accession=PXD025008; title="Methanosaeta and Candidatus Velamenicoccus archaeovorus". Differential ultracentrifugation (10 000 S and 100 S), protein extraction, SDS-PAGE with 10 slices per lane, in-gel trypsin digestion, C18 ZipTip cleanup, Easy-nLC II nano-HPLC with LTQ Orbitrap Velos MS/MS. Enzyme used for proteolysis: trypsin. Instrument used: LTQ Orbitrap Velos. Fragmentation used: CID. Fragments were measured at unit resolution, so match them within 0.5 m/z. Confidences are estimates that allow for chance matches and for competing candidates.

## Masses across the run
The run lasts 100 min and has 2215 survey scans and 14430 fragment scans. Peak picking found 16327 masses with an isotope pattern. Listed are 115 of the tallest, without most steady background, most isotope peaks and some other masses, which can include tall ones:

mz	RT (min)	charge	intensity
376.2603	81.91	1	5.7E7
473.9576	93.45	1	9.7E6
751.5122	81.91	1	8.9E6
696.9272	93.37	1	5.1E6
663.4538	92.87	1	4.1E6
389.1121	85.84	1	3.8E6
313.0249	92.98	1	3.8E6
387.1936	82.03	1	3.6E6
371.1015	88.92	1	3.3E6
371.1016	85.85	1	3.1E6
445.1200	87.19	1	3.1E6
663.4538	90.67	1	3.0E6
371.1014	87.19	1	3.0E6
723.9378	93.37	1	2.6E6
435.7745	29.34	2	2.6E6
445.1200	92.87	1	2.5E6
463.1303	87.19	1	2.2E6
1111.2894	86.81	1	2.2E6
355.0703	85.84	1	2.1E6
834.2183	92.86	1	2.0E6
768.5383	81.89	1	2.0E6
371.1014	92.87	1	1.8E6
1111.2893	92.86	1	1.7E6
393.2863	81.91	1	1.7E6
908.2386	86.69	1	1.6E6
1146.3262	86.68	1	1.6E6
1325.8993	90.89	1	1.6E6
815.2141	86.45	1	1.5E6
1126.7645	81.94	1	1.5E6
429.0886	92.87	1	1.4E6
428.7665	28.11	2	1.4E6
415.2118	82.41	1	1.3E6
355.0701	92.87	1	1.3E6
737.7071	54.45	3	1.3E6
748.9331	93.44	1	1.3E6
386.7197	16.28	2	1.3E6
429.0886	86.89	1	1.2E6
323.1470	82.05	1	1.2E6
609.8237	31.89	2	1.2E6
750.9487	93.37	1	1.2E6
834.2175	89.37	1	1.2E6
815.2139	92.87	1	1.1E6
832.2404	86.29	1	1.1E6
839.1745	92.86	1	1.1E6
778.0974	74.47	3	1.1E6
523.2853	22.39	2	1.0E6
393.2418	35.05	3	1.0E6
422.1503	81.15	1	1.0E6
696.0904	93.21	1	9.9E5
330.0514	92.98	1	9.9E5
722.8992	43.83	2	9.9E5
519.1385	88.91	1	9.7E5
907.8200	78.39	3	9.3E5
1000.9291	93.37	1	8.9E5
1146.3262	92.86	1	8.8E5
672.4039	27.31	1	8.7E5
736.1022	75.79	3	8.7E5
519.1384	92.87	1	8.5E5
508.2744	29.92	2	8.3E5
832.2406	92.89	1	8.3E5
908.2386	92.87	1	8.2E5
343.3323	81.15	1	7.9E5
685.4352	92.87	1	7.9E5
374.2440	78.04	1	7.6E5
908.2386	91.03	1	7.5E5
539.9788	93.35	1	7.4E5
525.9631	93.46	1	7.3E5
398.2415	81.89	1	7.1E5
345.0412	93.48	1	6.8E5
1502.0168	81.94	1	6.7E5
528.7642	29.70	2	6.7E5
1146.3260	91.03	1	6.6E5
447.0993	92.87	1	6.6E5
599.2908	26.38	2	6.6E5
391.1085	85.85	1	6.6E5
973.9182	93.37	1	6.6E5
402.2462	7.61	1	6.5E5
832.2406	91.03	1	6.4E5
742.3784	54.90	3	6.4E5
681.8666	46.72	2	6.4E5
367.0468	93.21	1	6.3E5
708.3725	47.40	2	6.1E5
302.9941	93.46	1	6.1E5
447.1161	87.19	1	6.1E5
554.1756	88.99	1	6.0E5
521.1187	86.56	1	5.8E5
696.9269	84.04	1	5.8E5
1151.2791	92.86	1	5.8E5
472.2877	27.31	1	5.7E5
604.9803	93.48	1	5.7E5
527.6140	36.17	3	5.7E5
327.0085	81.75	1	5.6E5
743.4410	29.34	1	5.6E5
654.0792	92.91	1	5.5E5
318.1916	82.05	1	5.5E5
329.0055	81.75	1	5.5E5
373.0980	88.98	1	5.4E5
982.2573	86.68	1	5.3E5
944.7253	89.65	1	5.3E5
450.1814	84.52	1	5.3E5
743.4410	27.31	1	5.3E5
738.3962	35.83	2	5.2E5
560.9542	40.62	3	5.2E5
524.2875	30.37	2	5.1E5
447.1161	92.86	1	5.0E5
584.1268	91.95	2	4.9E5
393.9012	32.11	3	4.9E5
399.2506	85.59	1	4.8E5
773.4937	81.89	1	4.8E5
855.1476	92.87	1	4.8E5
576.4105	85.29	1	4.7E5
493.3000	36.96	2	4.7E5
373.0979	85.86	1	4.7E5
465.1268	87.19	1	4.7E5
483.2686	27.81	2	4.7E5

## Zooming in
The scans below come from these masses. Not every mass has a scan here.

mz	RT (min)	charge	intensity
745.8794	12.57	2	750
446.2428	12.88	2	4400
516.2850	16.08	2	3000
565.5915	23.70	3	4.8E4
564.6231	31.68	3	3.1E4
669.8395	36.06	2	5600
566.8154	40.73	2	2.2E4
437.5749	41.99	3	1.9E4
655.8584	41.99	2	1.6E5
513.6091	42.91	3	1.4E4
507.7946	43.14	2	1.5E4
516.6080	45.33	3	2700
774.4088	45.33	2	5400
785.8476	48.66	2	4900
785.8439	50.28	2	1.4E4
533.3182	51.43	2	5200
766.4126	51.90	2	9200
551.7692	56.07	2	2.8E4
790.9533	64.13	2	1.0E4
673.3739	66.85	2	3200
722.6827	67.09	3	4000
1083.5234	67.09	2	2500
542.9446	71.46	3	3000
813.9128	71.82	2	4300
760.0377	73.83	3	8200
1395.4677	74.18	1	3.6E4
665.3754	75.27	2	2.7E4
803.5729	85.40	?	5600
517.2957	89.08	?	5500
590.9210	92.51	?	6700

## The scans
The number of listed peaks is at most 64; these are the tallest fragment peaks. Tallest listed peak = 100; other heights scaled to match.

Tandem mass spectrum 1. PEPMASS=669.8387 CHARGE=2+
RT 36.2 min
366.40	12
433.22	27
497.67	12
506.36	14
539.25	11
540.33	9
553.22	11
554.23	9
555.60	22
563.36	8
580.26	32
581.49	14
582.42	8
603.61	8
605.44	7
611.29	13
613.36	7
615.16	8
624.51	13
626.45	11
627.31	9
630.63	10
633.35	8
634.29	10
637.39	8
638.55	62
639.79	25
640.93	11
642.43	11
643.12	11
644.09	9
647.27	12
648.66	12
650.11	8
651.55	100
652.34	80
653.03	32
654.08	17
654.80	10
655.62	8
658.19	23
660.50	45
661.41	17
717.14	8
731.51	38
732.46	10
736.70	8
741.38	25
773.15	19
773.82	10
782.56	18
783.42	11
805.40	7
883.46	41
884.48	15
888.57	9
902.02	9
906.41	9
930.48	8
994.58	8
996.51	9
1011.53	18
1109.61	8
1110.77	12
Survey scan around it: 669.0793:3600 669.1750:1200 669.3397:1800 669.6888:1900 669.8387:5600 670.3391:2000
Peak identities: y4 at 433.22; y5 +F at 580.26; y6 +A at 651.55; y7 +M at 782.56; y8 +T at 883.46; y9 +Q at 1011.53; y9^2+ at 506.36; y10 +V at 1110.77; y11^2+ +V at 605.44; b8 at 906.41; y5-17 at 563.36; y6-18 at 633.35; y9-17 at 994.58; b5-18 at 539.25; b7-18 at 741.38; prec-18^2+ at 660.50; y7 isotope at 783.42; y8 isotope at 884.48
Candidates, best first:
#1 EVVQTMAFSAQK: near certain

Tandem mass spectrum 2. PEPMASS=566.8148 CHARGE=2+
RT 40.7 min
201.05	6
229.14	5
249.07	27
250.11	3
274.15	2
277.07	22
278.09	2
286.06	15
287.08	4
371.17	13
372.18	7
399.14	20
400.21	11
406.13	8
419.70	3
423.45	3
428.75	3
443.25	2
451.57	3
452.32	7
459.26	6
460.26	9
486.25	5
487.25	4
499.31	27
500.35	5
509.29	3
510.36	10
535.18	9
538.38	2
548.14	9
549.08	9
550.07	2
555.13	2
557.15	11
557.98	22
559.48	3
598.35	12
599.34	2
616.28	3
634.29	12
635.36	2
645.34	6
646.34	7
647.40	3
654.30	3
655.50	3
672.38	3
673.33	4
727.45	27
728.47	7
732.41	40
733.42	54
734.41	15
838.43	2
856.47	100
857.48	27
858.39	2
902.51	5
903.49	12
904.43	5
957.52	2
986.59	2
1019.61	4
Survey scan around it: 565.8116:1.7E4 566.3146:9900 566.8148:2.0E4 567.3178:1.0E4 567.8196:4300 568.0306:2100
Peak identities: y5 at 499.31; y6 +V at 598.35; y7 +E at 727.45; y8 +E at 856.47; y8^2+ at 428.75; y9 +Y at 1019.61; y9^2+ at 510.36; b2 +LY at 277.07; b3 +E at 406.13; b4 +E at 535.18; b5 +V at 634.29; b9 at 986.59; y8-18 at 838.43; b5-18 at 616.28; a2 at 249.07; prec-18^2+ at 557.98; y5 isotope at 500.35; y6 isotope at 599.34; b5 isotope at 635.36; y7 isotope at 728.47; y8 isotope at 857.48
Candidates, best first:
#1 LYEEVPAALK: near certain

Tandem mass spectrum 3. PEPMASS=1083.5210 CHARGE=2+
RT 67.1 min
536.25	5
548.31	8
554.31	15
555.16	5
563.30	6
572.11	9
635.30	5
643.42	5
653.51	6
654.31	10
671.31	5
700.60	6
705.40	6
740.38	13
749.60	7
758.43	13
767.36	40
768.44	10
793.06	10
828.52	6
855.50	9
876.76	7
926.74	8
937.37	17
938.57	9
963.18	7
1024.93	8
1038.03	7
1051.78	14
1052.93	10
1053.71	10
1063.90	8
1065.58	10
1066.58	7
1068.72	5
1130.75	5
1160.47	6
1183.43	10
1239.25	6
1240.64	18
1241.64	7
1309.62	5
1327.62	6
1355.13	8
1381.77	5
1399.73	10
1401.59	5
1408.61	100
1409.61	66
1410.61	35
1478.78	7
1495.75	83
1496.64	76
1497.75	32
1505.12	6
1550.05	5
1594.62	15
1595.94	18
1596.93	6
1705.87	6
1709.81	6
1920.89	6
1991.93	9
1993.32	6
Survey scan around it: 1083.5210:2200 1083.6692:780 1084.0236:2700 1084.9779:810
Peak identities: y5 at 563.30; y7 +GF at 767.36; y9 +GL at 937.37; y11 +DM at 1183.43; y12 +G at 1240.64; y14 +PA at 1408.61; y15 +S at 1495.75; y16 +V at 1594.62; b5 at 572.11; b6 +V at 671.31; b7 +S at 758.43; b8 +P at 855.50; b14 at 1399.73; b19 at 1920.89; b20 +A at 1991.93; y15-17 at 1478.78; b5-18 at 554.31; b6-18 at 653.51; b6-17 at 654.31; b7-18 at 740.38; b14-18 at 1381.77; a6 at 643.42; b5-18 isotope at 555.16; y7 isotope at 768.44; y12 isotope at 1241.64; y14 isotope at 1409.61; y15 isotope at 1496.64
Candidates, best first:
#1 ELESIVSPAGDMGLGFTSEAR: near certain

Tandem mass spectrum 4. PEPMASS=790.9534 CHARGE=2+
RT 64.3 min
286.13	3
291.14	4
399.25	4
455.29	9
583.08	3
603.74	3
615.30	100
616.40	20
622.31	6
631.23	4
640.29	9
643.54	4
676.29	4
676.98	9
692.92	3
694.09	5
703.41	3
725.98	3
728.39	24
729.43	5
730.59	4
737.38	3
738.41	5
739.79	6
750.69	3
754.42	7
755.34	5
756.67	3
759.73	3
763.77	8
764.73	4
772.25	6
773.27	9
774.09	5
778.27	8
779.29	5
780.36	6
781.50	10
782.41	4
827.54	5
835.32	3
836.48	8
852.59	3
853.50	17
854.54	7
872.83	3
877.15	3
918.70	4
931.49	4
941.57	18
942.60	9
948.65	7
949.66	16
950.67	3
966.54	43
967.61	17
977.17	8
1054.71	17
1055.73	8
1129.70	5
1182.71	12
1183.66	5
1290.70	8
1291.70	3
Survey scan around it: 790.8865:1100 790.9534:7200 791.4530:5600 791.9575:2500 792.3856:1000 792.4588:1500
Peak identities: y3 +SGK at 291.14; y6 +PQV at 615.30; y7 +I at 728.39; y8 +V at 827.54; y9 +N at 941.57; y10 +L at 1054.71; y11 +Q at 1182.71; y13^2+ +GI at 676.98; b3 +DIG at 286.13; b4 +I at 399.25; b6 +QL at 640.29; b7 +N at 754.42; b8 +V at 853.50; b9 +I at 966.54; b12 +PQV at 1290.70; b6-18 at 622.31; b7-17 at 737.38; b8-17 at 836.48; b9-18 at 948.65; y6 isotope at 616.40; y7 isotope at 729.43; b8 isotope at 854.54; y9 isotope at 942.60; b9 isotope at 967.61; y10 isotope at 1055.73; y11 isotope at 1183.66; b12 isotope at 1291.70
Candidates, best first:
#1 DIGIQLNVIPQVSGK: near certain

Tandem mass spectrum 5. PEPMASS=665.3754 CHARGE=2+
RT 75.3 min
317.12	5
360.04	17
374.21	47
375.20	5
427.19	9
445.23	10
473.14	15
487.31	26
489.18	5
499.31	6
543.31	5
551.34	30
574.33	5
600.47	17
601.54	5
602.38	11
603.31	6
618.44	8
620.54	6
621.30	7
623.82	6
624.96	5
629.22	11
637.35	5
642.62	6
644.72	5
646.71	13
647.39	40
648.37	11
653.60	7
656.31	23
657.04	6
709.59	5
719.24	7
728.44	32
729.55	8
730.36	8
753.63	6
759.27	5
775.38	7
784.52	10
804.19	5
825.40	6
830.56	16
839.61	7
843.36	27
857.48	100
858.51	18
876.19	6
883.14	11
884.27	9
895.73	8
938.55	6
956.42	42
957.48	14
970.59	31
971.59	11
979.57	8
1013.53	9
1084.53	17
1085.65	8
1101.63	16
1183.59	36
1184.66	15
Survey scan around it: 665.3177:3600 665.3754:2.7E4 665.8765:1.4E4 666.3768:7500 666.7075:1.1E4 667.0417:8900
Peak identities: y3 +AVK at 317.12; y4 +G at 374.21; y5 +L at 487.31; y6 +L at 600.47; y7 +Q at 728.44; y8 +E at 857.48; y9 +I at 970.59; y10 +M at 1101.63; y10^2+ at 551.34; b3 +LDM at 360.04; b4 +I at 473.14; b5 +E at 602.38; b6 +Q at 730.36; b7 +L at 843.36; b8 +L at 956.42; b9 +G at 1013.53; b10 +A at 1084.53; b11 +V at 1183.59; y8-18 at 839.61; b7-18 at 825.40; b8-18 at 938.55; a4 at 445.23; a5 at 574.33; prec-18^2+ at 656.31; y4 isotope at 375.20; y6 isotope at 601.54; y7 isotope at 729.55; y8 isotope at 858.51; b8 isotope at 957.48; y9 isotope at 971.59; b10 isotope at 1085.65; b11 isotope at 1184.66
Candidates, best first:
#1 LDMIEQLLGAVK: near certain

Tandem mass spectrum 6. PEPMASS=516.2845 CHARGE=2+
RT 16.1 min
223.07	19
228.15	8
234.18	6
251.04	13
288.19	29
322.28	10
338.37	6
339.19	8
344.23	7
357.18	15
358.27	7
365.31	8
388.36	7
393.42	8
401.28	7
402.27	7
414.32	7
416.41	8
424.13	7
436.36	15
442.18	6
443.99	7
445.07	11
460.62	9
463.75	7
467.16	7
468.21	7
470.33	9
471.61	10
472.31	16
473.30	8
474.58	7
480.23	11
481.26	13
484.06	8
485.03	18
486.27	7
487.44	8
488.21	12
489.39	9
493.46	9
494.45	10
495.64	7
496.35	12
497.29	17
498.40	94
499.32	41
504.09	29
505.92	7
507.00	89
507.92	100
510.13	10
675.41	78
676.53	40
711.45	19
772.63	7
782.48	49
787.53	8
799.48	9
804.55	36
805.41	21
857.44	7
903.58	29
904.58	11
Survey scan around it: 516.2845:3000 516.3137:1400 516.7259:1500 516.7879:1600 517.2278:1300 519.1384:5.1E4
Peak identities: y2 +FR at 322.28; y3 +A at 393.42; y6 +PGQ at 675.41; y6^2+ at 338.37; y7 +E at 804.55; y8 +V at 903.58; b2 +KV at 228.15; b3 +E at 357.18; b8 at 857.44; y7-17 at 787.53; b3-18 at 339.19; b4-18 at 436.36; b5-18 at 493.46; b5-17 at 494.45; prec-18^2+ at 507.00; y6 isotope at 676.53; y7 isotope at 805.41; y8 isotope at 904.58
Candidates, best first:
#1 KVEPGQAFR: likely

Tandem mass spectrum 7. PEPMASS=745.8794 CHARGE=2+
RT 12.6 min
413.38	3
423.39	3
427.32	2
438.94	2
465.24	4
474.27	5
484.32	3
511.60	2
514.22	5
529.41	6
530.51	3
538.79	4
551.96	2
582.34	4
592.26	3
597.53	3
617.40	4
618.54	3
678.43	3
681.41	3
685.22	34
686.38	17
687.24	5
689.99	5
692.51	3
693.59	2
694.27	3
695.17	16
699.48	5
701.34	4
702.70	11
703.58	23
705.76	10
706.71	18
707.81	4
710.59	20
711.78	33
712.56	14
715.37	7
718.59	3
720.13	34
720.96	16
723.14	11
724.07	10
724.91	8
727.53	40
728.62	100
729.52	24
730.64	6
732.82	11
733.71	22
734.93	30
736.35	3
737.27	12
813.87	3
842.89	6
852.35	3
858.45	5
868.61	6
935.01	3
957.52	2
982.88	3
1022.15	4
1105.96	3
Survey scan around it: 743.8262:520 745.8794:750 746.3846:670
Peak identities: no ion series assigned
Candidates, best first: no confident match

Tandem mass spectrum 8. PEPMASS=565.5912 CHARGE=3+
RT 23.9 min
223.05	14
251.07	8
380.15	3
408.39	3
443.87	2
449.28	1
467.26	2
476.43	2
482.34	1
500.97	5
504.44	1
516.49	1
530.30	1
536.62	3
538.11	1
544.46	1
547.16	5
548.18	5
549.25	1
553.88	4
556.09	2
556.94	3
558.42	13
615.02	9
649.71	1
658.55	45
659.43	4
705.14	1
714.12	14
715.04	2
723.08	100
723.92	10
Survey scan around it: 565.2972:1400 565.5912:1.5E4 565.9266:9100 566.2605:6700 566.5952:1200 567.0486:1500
Peak identities: y6^2+ at 408.39; y8^2+ +NA at 500.97; y9^2+ +D at 558.42; y10^2+ +I at 615.02; y11^2+ +S at 658.55; y12^2+ +E at 723.08; b2 +SY at 251.07; b3 +E at 380.15; b4 +S at 467.26; b10^2+ at 553.88; y12-18^2+ at 714.12; a2 at 223.05
Candidates, best first:
#1 SYESIDNAPEERER: near certain

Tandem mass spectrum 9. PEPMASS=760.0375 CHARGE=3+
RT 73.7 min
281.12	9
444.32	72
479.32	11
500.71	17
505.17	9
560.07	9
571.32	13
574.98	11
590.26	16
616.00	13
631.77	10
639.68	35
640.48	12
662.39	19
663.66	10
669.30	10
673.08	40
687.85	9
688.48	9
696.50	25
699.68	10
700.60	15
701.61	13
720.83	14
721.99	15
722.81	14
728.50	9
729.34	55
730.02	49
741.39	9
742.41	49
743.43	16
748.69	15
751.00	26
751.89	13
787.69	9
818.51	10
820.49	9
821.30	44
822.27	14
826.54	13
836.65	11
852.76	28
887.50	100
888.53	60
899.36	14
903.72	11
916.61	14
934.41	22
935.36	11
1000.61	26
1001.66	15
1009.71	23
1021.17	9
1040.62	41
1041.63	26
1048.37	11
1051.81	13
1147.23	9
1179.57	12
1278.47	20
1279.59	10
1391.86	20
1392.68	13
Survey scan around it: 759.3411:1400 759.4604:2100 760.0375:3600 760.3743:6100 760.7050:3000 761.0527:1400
Peak identities: y6 at 662.39; y8 +PQ at 887.50; y8^2+ at 444.32; y9 +L at 1000.61; y11^2+ +MV at 616.00; y12^2+ +N at 673.08; y13^2+ +I at 729.34; y15^2+ +FV at 852.76; y16^2+ +Q at 916.61; b7 at 821.30; b8 +I at 934.41; b9 +N at 1048.37; b10 +M at 1179.57; b10^2+ at 590.26; b11 +V at 1278.47; b11^2+ at 639.68; b12^2+ +L at 696.50; b7 isotope at 822.27; y8 isotope at 888.53; b8 isotope at 935.36; y9 isotope at 1001.66; b11 isotope at 1279.59
Candidates, best first:
#1 SDEDQFVINMVLPQGSTIER: near certain

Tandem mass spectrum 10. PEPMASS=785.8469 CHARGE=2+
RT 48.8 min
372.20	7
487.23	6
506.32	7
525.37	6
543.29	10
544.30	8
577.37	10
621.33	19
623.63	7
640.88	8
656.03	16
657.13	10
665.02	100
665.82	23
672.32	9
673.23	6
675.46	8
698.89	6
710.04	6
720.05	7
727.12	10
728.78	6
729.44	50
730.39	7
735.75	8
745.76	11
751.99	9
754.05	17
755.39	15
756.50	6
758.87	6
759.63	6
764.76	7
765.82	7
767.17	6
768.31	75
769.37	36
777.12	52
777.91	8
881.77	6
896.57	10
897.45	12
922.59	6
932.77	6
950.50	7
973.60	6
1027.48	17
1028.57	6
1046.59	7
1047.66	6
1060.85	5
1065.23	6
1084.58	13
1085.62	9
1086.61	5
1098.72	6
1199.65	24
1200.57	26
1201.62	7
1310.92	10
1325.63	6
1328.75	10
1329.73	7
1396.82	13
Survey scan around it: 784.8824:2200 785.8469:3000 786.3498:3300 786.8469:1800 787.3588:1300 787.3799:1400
Peak identities: y4 at 506.32; y5 +D at 621.33; y6 +F at 768.31; y7 +Q at 896.57; y8 +M at 1027.48; y9 +G at 1084.58; y10 +N[+0.9840] at 1199.65; y11 +E at 1328.75; y11^2+ at 665.02; y12^2+ +E at 729.44; b3 +LEE at 372.20; b4 +N[+0.9840] at 487.23; b6 +GM at 675.46; b8 +QF at 950.50; b11 +DM[+15.9949]L at 1325.63; b12 +A at 1396.82; y11-18^2+ at 656.03; a8 at 922.59; prec-18^2+ at 777.12; y6 isotope at 769.37; y8 isotope at 1028.57; y9 isotope at 1085.62; y11 isotope at 1329.73
Candidates, best first:
#1 LEEN[+0.9840]GMQFDM[+15.9949]LAR: near certain

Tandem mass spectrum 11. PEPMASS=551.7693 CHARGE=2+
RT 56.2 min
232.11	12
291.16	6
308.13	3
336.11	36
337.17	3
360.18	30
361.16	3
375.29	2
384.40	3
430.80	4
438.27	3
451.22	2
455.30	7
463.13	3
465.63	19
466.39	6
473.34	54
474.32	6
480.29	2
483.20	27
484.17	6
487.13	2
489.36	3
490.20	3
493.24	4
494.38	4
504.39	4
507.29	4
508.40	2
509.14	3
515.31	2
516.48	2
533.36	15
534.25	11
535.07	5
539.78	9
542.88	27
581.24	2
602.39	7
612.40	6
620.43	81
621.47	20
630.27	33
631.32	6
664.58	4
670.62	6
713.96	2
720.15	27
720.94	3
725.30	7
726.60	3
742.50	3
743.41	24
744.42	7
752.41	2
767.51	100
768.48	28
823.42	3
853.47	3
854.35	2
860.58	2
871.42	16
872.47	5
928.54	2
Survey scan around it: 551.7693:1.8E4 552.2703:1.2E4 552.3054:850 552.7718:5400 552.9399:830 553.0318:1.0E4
Peak identities: y2 +GR at 232.11; y3 +Q at 360.18; y4 +I at 473.34; y5 +F at 620.43; y6 +F at 767.51; y7^2+ +Y at 465.63; b3 +DGY at 336.11; b4 +F at 483.20; b5 +F at 630.27; b6 +I at 743.41; b7 +Q at 871.42; b8 +G at 928.54; b6-18 at 725.30; b7-18 at 853.47; a3 at 308.13; prec-18^2+ at 542.88; y3 isotope at 361.16; y4 isotope at 474.32; b4 isotope at 484.17; y5 isotope at 621.47; b5 isotope at 631.32; b6 isotope at 744.42; y6 isotope at 768.48; b7 isotope at 872.47
Candidates, best first:
#1 DGYFFIQGR: near certain

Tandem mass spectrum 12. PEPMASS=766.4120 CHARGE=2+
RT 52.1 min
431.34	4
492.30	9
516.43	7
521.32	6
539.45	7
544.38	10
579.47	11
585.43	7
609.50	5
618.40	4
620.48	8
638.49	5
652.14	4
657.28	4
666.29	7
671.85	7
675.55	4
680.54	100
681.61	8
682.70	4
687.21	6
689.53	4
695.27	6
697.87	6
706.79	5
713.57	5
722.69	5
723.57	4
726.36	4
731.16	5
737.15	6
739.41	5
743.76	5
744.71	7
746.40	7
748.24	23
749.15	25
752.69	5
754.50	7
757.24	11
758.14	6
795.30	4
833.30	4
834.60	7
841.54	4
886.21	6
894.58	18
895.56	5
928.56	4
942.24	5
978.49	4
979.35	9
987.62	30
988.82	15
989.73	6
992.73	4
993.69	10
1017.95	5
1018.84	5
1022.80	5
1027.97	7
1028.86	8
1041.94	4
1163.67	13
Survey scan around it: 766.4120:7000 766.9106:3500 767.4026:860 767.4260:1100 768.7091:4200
Peak identities: y4 at 492.30; y5 +S at 579.47; y8 +TLT at 894.58; y9 +V at 993.69; y11 +GL at 1163.67; b6 at 539.45; b7 +V at 638.49; b7-18 at 620.48; b9-18 at 834.60; b11-18 at 1022.80; y6 or y13^2+ at 680.54; y8 isotope at 895.56
Candidates, best first:
#1 TAPVGLVTLTSGEMR: near certain

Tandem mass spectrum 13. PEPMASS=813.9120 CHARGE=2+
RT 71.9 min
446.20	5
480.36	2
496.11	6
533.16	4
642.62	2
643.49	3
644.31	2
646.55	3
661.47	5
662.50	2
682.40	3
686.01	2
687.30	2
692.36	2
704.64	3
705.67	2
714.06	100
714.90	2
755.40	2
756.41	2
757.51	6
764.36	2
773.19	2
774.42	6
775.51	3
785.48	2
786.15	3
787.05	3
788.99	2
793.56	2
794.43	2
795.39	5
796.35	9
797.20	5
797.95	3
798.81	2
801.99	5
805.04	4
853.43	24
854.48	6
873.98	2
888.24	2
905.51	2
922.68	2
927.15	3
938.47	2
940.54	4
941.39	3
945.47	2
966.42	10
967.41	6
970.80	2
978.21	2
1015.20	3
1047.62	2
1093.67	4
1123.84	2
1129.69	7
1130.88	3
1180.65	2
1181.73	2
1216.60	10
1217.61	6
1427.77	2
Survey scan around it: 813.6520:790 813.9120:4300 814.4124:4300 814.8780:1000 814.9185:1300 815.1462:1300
Peak identities: y4 at 496.11; y5 +W at 682.40; y6 +N at 796.35; y7 +G at 853.43; y8 +I at 966.42; y10 +SY at 1216.60; y12^2+ +PI at 714.06; b6 at 661.47; b7 +I at 774.42; b9 +GN at 945.47; b5-18 at 480.36; b6-18 at 643.49; prec-18^2+ at 805.04; b6 isotope at 662.50; b7 isotope at 775.51; y6 isotope at 797.20; y7 isotope at 854.48; y8 isotope at 967.41; y10 isotope at 1217.61
Candidates, best first:
#1 ISPISYIGNWDFSK: near certain

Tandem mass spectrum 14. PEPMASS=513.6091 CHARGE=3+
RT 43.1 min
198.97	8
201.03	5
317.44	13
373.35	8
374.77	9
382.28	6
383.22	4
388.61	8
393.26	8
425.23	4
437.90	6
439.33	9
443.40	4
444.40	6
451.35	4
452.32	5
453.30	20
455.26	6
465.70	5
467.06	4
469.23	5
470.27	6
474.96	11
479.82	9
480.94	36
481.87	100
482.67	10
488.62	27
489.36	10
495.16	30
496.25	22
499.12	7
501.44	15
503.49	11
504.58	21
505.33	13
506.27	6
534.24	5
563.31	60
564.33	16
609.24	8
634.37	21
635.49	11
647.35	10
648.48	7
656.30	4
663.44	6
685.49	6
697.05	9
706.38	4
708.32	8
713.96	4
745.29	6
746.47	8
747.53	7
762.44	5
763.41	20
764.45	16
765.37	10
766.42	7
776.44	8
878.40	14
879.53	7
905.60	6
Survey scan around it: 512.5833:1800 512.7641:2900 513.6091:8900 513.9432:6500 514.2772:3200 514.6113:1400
Peak identities: y3 +M[+15.9949]VK at 393.26; y5 +GL at 563.31; y6 +A at 634.37; y7 +E at 763.41; y7^2+ at 382.28; y9^2+ +LE at 503.49; b4 at 534.24; b6 +LE at 776.44; b7 +E at 905.60; b7^2+ at 453.30; b8^2+ +A at 488.62; b12^2+ at 697.05; y7-18^2+ at 373.35; b8-18^2+ at 479.82; b5 or b11^2+ at 647.35; y5 isotope at 564.33; y6 isotope at 635.49
Candidates, best first:
#1 IKEYLEEAGLM[+15.9949]VK: near certain

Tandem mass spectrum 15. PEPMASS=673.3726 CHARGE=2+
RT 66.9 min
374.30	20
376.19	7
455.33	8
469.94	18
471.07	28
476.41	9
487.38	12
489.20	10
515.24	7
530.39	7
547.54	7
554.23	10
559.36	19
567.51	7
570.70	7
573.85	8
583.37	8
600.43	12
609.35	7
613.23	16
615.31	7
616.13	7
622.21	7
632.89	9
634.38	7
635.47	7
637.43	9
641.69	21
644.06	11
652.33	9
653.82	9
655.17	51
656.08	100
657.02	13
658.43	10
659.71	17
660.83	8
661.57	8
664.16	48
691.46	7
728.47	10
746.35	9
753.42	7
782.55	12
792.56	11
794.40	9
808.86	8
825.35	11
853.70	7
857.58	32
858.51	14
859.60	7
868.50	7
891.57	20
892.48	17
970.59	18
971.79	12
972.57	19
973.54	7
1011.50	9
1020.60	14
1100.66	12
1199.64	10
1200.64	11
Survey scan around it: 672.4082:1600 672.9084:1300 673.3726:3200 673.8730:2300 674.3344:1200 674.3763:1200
Against scan 5, the neutral mass is about 15.99 Da heavier. Recurring here: scan 5's y4, y5, y6, y7, y8 and y9. Shifted by that mass: scan 5's b3 to 376.19, b4 to 489.20, b6 to 746.35, b8 to 972.57, b10 to 1100.66.
Peak identities: y4 at 374.30; y5 +L at 487.38; y6 +L at 600.43; y7 +Q at 728.47; y8 +E at 857.58; y9 +I at 970.59; y10^2+ +M[+15.9949] at 559.36; b3 +LDM[+15.9949] at 376.19; b4 +I at 489.20; b6 +EQ at 746.35; b8 +LL at 972.57; b10 +GA at 1100.66; b11 +V at 1199.64; y6-17 at 583.37; b9-18 at 1011.50; prec-18^2+ at 664.16; y8 isotope at 858.51; y9 isotope at 971.79; b8 isotope at 973.54
Candidates, best first:
#1 LDM[+15.9949]IEQLLGAVK: near certain

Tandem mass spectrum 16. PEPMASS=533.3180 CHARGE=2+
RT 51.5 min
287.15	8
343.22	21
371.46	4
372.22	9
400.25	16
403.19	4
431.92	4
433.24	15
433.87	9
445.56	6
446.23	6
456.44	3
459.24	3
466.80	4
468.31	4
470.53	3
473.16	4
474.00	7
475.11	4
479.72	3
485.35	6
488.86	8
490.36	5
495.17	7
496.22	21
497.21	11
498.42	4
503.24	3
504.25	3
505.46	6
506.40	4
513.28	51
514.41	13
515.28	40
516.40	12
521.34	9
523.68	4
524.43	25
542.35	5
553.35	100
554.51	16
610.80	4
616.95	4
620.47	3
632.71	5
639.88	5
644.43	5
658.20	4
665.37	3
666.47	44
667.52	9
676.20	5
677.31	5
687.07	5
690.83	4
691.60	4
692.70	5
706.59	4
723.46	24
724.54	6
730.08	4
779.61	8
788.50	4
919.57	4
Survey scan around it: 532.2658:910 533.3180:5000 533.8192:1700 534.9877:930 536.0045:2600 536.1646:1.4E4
Peak identities: y3 +PVK at 343.22; y4 +I at 456.44; y5 +P at 553.35; y6 +I at 666.47; y7 +L at 779.61; b3 +DGN at 287.15; b4 +L at 400.25; b5 +I at 513.28; b7 +PI at 723.46; b9 +PV at 919.57; b5-17 at 496.22; a4 at 372.22; a5 at 485.35; prec-18^2+ at 524.43; b5 isotope at 514.41; y5 isotope at 554.51; y6 isotope at 667.52; b7 isotope at 724.54
Candidates, best first:
#1 DGNLIPIPVK: very likely

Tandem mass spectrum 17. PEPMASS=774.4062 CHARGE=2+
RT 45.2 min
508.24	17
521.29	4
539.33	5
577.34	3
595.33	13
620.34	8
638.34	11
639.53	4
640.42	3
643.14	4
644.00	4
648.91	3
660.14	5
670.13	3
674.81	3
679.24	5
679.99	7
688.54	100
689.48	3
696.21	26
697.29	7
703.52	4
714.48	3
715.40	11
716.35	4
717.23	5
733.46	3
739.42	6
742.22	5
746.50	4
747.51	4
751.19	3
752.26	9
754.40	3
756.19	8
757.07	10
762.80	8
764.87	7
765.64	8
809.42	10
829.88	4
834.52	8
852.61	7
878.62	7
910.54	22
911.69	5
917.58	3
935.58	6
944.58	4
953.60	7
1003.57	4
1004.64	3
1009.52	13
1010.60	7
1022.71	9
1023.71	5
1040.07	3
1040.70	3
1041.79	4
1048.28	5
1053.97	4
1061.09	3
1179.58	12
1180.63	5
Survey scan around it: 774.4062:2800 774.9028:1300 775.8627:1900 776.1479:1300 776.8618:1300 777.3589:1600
Against scan 12, the neutral mass is about 15.99 Da heavier. The peaks in common include scan 12's b6 and b7. Shifted by that mass: scan 12's y4 to 508.24, y5 to 595.33, y8 to 910.54, y9 to 1009.52, y11 to 1179.58.
Peak identities: y4 at 508.24; y5 +S at 595.33; y6 +T at 696.21; y7 +L at 809.42; y8 +T at 910.54; y9 +V at 1009.52; y11 +GL at 1179.58; y13^2+ +PV at 688.54; b6 at 539.33; b7 +V at 638.34; b8 +T at 739.42; b9 +L at 852.61; b10 +T at 953.60; b11 +S at 1040.70; y5-18 at 577.34; b6-18 at 521.29; b7-18 at 620.34; b9-18 at 834.52; b10-18 at 935.58; b11-18 at 1022.71; prec-18^2+ at 765.64; b7 isotope at 639.53; y6 isotope at 697.29; y8 isotope at 911.69; y9 isotope at 1010.60; b11-18 isotope at 1023.71; y11 isotope at 1180.63
Candidates, best first:
#1 TAPVGLVTLTSGEM[+15.9949]R: near certain

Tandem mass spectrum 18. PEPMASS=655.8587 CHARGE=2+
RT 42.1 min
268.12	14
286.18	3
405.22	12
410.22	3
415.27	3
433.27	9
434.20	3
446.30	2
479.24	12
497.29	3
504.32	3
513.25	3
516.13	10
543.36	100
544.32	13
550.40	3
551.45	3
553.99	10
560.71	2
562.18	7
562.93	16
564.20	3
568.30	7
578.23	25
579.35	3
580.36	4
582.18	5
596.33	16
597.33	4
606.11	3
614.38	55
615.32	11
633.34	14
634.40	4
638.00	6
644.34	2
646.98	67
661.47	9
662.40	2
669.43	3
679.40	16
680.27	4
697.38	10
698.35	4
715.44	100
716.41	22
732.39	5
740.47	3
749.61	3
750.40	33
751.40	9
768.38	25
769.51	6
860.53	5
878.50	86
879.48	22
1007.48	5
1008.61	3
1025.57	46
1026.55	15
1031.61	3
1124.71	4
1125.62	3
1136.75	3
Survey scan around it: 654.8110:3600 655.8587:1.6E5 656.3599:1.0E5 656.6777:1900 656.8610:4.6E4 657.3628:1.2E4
Peak identities: y4 at 446.30; y5 +P at 543.36; y6 +A at 614.38; y7 +T at 715.44; y8 +Y at 878.50; y9 +F at 1025.57; y10 +V at 1124.71; y10^2+ at 562.93; b3 +VSV at 286.18; b4 +F at 433.27; b5 +Y at 596.33; b6 +T at 697.38; b7 +A at 768.38; b11 at 1136.75; y8-18 at 860.53; y9-18 at 1007.48; y10-18^2+ at 553.99; b3-18 at 268.12; b4-18 at 415.27; b5-18 at 578.23; b6-18 at 679.40; b7-18 at 750.40; a4 at 405.22; a5 at 568.30; a7 at 740.47; prec-18^2+ at 646.98; b4 isotope at 434.20; y5 isotope at 544.32; y6 isotope at 615.32; b6-18 isotope at 680.27; y7 isotope at 716.41; b7-18 isotope at 751.40; b7 isotope at 769.51; y8 isotope at 879.48; y9 isotope at 1026.55; y10 isotope at 1125.62
Candidates, best first:
#1 VSVFYTAPTAVR: near certain

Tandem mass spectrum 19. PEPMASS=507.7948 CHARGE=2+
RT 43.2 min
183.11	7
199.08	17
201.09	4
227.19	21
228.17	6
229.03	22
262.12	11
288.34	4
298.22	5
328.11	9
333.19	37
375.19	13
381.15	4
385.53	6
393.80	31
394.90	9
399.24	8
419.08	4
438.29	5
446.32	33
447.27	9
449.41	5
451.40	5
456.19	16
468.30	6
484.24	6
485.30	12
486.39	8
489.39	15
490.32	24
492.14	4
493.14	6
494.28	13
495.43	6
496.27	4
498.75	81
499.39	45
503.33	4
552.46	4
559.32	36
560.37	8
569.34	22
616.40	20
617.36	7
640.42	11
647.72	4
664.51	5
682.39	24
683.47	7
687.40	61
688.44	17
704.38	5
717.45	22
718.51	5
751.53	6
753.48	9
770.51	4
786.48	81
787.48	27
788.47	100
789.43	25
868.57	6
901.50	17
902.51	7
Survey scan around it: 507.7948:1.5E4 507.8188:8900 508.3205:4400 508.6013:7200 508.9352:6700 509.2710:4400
Peak identities: y2 +DK at 262.12; y3 +A at 333.19; y4 +I at 446.32; y5 +L at 559.32; y6 +Q at 687.40; y7 +V at 786.48; y7^2+ at 393.80; y8 +D at 901.50; y8^2+ at 451.40; b2 +LD at 229.03; b3 +V at 328.11; b4 +Q at 456.19; b5 +L at 569.34; b6 +I at 682.39; b7 +A at 753.48; b8 +D at 868.57; b4-18 at 438.29; b6-18 at 664.51; a2 at 201.09; prec-18^2+ at 498.75; y4 isotope at 447.27; y5 isotope at 560.37; b6 isotope at 683.47; y6 isotope at 688.44; y7 isotope at 787.48; y8 isotope at 902.51
Candidates, best first:
#1 LDVQLIADK: near certain

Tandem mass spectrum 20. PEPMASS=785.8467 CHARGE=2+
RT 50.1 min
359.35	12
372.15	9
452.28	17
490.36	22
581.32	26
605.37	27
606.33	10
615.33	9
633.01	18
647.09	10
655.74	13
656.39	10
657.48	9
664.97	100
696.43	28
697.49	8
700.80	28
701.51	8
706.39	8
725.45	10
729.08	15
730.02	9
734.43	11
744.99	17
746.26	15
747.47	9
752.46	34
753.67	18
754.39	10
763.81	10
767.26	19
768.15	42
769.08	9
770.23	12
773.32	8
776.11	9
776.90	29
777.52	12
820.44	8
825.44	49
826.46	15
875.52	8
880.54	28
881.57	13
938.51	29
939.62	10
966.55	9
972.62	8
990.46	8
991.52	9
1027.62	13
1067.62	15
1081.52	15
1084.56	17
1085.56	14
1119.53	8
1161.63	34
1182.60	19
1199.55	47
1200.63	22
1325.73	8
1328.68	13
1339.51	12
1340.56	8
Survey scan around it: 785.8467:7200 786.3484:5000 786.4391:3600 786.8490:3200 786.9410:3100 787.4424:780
The same precursor as scan 10. A modification may sit on another residue here, which would move the fragments between the two sites. Recurring here: that scan's b3, b11, y8, y9, y10, y11 and y11^2+.
Peak identities: y3 +LAR at 359.35; y4 +M at 490.36; y5 +D at 605.37; y6 +F at 752.46; y7 +Q at 880.54; y8 +M[+15.9949] at 1027.62; y9 +G at 1084.56; y10 +N[+0.9840] at 1199.55; y11 +E at 1328.68; y11^2+ at 664.97; b3 +LEE at 372.15; b8 at 966.55; b9 +D at 1081.52; b11 +ML at 1325.73; y6-18 at 734.43; y10-17 at 1182.60; a8 at 938.51; prec-18^2+ at 776.90; y5 isotope at 606.33; y7 isotope at 881.57; y9 isotope at 1085.56; y10 isotope at 1200.63
Candidates, best first:
#1 LEEN[+0.9840]GM[+15.9949]QFDMLAR: very likely

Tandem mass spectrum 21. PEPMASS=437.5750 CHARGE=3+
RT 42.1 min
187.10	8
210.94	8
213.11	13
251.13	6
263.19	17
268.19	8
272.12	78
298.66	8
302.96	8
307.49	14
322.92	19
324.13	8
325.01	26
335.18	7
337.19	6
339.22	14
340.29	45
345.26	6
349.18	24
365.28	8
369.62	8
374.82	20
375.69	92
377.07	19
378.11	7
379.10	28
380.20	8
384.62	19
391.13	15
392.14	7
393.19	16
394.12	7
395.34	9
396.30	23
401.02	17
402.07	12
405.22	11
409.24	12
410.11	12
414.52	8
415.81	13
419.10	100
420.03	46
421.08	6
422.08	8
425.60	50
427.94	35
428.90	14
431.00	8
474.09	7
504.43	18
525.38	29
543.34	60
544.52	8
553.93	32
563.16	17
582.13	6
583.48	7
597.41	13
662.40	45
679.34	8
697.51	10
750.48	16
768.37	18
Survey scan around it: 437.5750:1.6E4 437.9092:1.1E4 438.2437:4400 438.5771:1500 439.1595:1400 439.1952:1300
Same neutral mass as scan 18, in a different charge state and at about the same time. Shared peaks include that scan's b7, y5 and y10^2+.
Peak identities: y3 +AVR at 345.26; y5 +PT at 543.34; y5^2+ at 272.12; y10^2+ at 563.16; b2 +VS at 187.10; b7 at 768.37; b7^2+ at 384.62; y5-18 at 525.38; b3-18 at 268.19; b6-18 at 679.34; b6-18^2+ at 340.29; b7-18^2+ at 375.69; b6^2+ or y7-18^2+ at 349.18; y5 isotope at 544.52
Candidates, best first:
#1 VSVFYTAPTAVR: very likely

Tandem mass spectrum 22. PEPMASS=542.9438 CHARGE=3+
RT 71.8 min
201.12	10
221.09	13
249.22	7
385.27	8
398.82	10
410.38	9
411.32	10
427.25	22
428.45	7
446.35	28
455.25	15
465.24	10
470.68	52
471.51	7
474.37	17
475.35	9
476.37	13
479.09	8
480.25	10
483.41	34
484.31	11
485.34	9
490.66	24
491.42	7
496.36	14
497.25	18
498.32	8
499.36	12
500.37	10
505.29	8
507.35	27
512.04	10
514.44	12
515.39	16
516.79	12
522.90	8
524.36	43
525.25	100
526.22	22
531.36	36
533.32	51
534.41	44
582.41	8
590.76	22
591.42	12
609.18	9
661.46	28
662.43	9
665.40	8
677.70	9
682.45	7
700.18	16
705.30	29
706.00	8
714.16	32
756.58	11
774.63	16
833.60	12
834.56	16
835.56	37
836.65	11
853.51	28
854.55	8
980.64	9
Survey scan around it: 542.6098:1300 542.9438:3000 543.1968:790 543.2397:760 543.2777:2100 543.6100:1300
Same neutral mass as scan 13, in a different charge state and at about the same time. Recurring here: that scan's b6, b7, y4, y5, y7 and y12^2+.
Peak identities: y4 at 496.36; y5 +W at 682.45; y6^2+ +N at 398.82; y7 +G at 853.51; y7^2+ at 427.25; y10^2+ +SYI at 609.18; y12^2+ +PI at 714.16; b2 +IS at 201.12; b4 +PI at 411.32; b6 +SY at 661.46; b7 +I at 774.63; y11^2+ or y5-17 at 665.40; b6 isotope at 662.43; y7 isotope at 854.55
Candidates, best first:
#1 ISPISYIGNWDFSK: near certain

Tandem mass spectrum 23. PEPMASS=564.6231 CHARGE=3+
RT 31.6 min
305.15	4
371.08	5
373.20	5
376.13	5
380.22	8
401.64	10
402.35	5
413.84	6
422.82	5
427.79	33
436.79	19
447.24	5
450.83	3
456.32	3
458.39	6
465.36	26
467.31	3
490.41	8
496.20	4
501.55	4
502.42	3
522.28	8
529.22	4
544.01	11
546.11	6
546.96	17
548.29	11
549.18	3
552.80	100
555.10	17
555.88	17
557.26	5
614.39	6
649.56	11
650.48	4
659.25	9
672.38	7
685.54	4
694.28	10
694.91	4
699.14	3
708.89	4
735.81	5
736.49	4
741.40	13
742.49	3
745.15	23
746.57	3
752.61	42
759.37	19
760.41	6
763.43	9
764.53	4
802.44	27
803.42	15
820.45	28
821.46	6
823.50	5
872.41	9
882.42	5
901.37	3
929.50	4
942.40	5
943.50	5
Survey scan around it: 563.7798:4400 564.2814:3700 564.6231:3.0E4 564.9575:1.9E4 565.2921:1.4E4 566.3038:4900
Peak identities: y3 +TGK at 305.15; y5 +AA at 447.24; y6 +T at 548.29; y8 +NT at 763.43; y9 +G at 820.45; y10^2+ +L at 467.31; b3 +RTD at 373.20; b5 +AL at 557.26; b6 +D at 672.38; b7 +S at 759.37; b8 +L at 872.41; b8^2+ at 436.79; b9 +G at 929.50; b9^2+ at 465.36; b10^2+ +N at 522.28; b13^2+ +TTA at 659.25; b14^2+ +A at 694.28; b15^2+ +T at 745.15; y9-18 at 802.44; b7-18 at 741.40; b8-18^2+ at 427.79; y6 isotope at 549.18; b7-18 isotope at 742.49; b7 isotope at 760.41; y8 isotope at 764.53; y9-18 isotope at 803.42; y9 isotope at 821.46
Candidates, best first:
#1 RTDALDSLGNTTAATGK: near certain

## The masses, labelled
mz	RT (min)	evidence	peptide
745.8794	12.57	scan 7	unlabelled
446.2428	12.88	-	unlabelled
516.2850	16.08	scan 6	KVEPGQAFR (uncertain)
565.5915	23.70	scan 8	SYESIDNAPEERER
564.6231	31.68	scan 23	RTDALDSLGNTTAATGK
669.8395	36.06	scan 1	EVVQTMAFSAQK
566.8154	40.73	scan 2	LYEEVPAALK
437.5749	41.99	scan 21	VSVFYTAPTAVR
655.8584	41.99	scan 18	VSVFYTAPTAVR
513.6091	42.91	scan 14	IKEYLEEAGLM[+15.9949]VK
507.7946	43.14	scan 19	LDVQLIADK
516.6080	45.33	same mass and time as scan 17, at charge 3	TAPVGLVTLTSGEM[+15.9949]R
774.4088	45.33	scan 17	TAPVGLVTLTSGEM[+15.9949]R
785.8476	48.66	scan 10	LEEN[+0.9840]GMQFDM[+15.9949]LAR
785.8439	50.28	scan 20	LEEN[+0.9840]GM[+15.9949]QFDMLAR
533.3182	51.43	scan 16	DGNLIPIPVK
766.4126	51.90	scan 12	TAPVGLVTLTSGEMR
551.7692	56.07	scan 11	DGYFFIQGR
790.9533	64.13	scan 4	DIGIQLNVIPQVSGK
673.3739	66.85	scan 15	LDM[+15.9949]IEQLLGAVK
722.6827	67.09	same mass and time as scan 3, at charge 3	ELESIVSPAGDMGLGFTSEAR
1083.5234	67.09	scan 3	ELESIVSPAGDMGLGFTSEAR
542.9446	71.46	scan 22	ISPISYIGNWDFSK
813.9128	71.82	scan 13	ISPISYIGNWDFSK
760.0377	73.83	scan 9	SDEDQFVINMVLPQGSTIER
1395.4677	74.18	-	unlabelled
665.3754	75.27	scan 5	LDMIEQLLGAVK
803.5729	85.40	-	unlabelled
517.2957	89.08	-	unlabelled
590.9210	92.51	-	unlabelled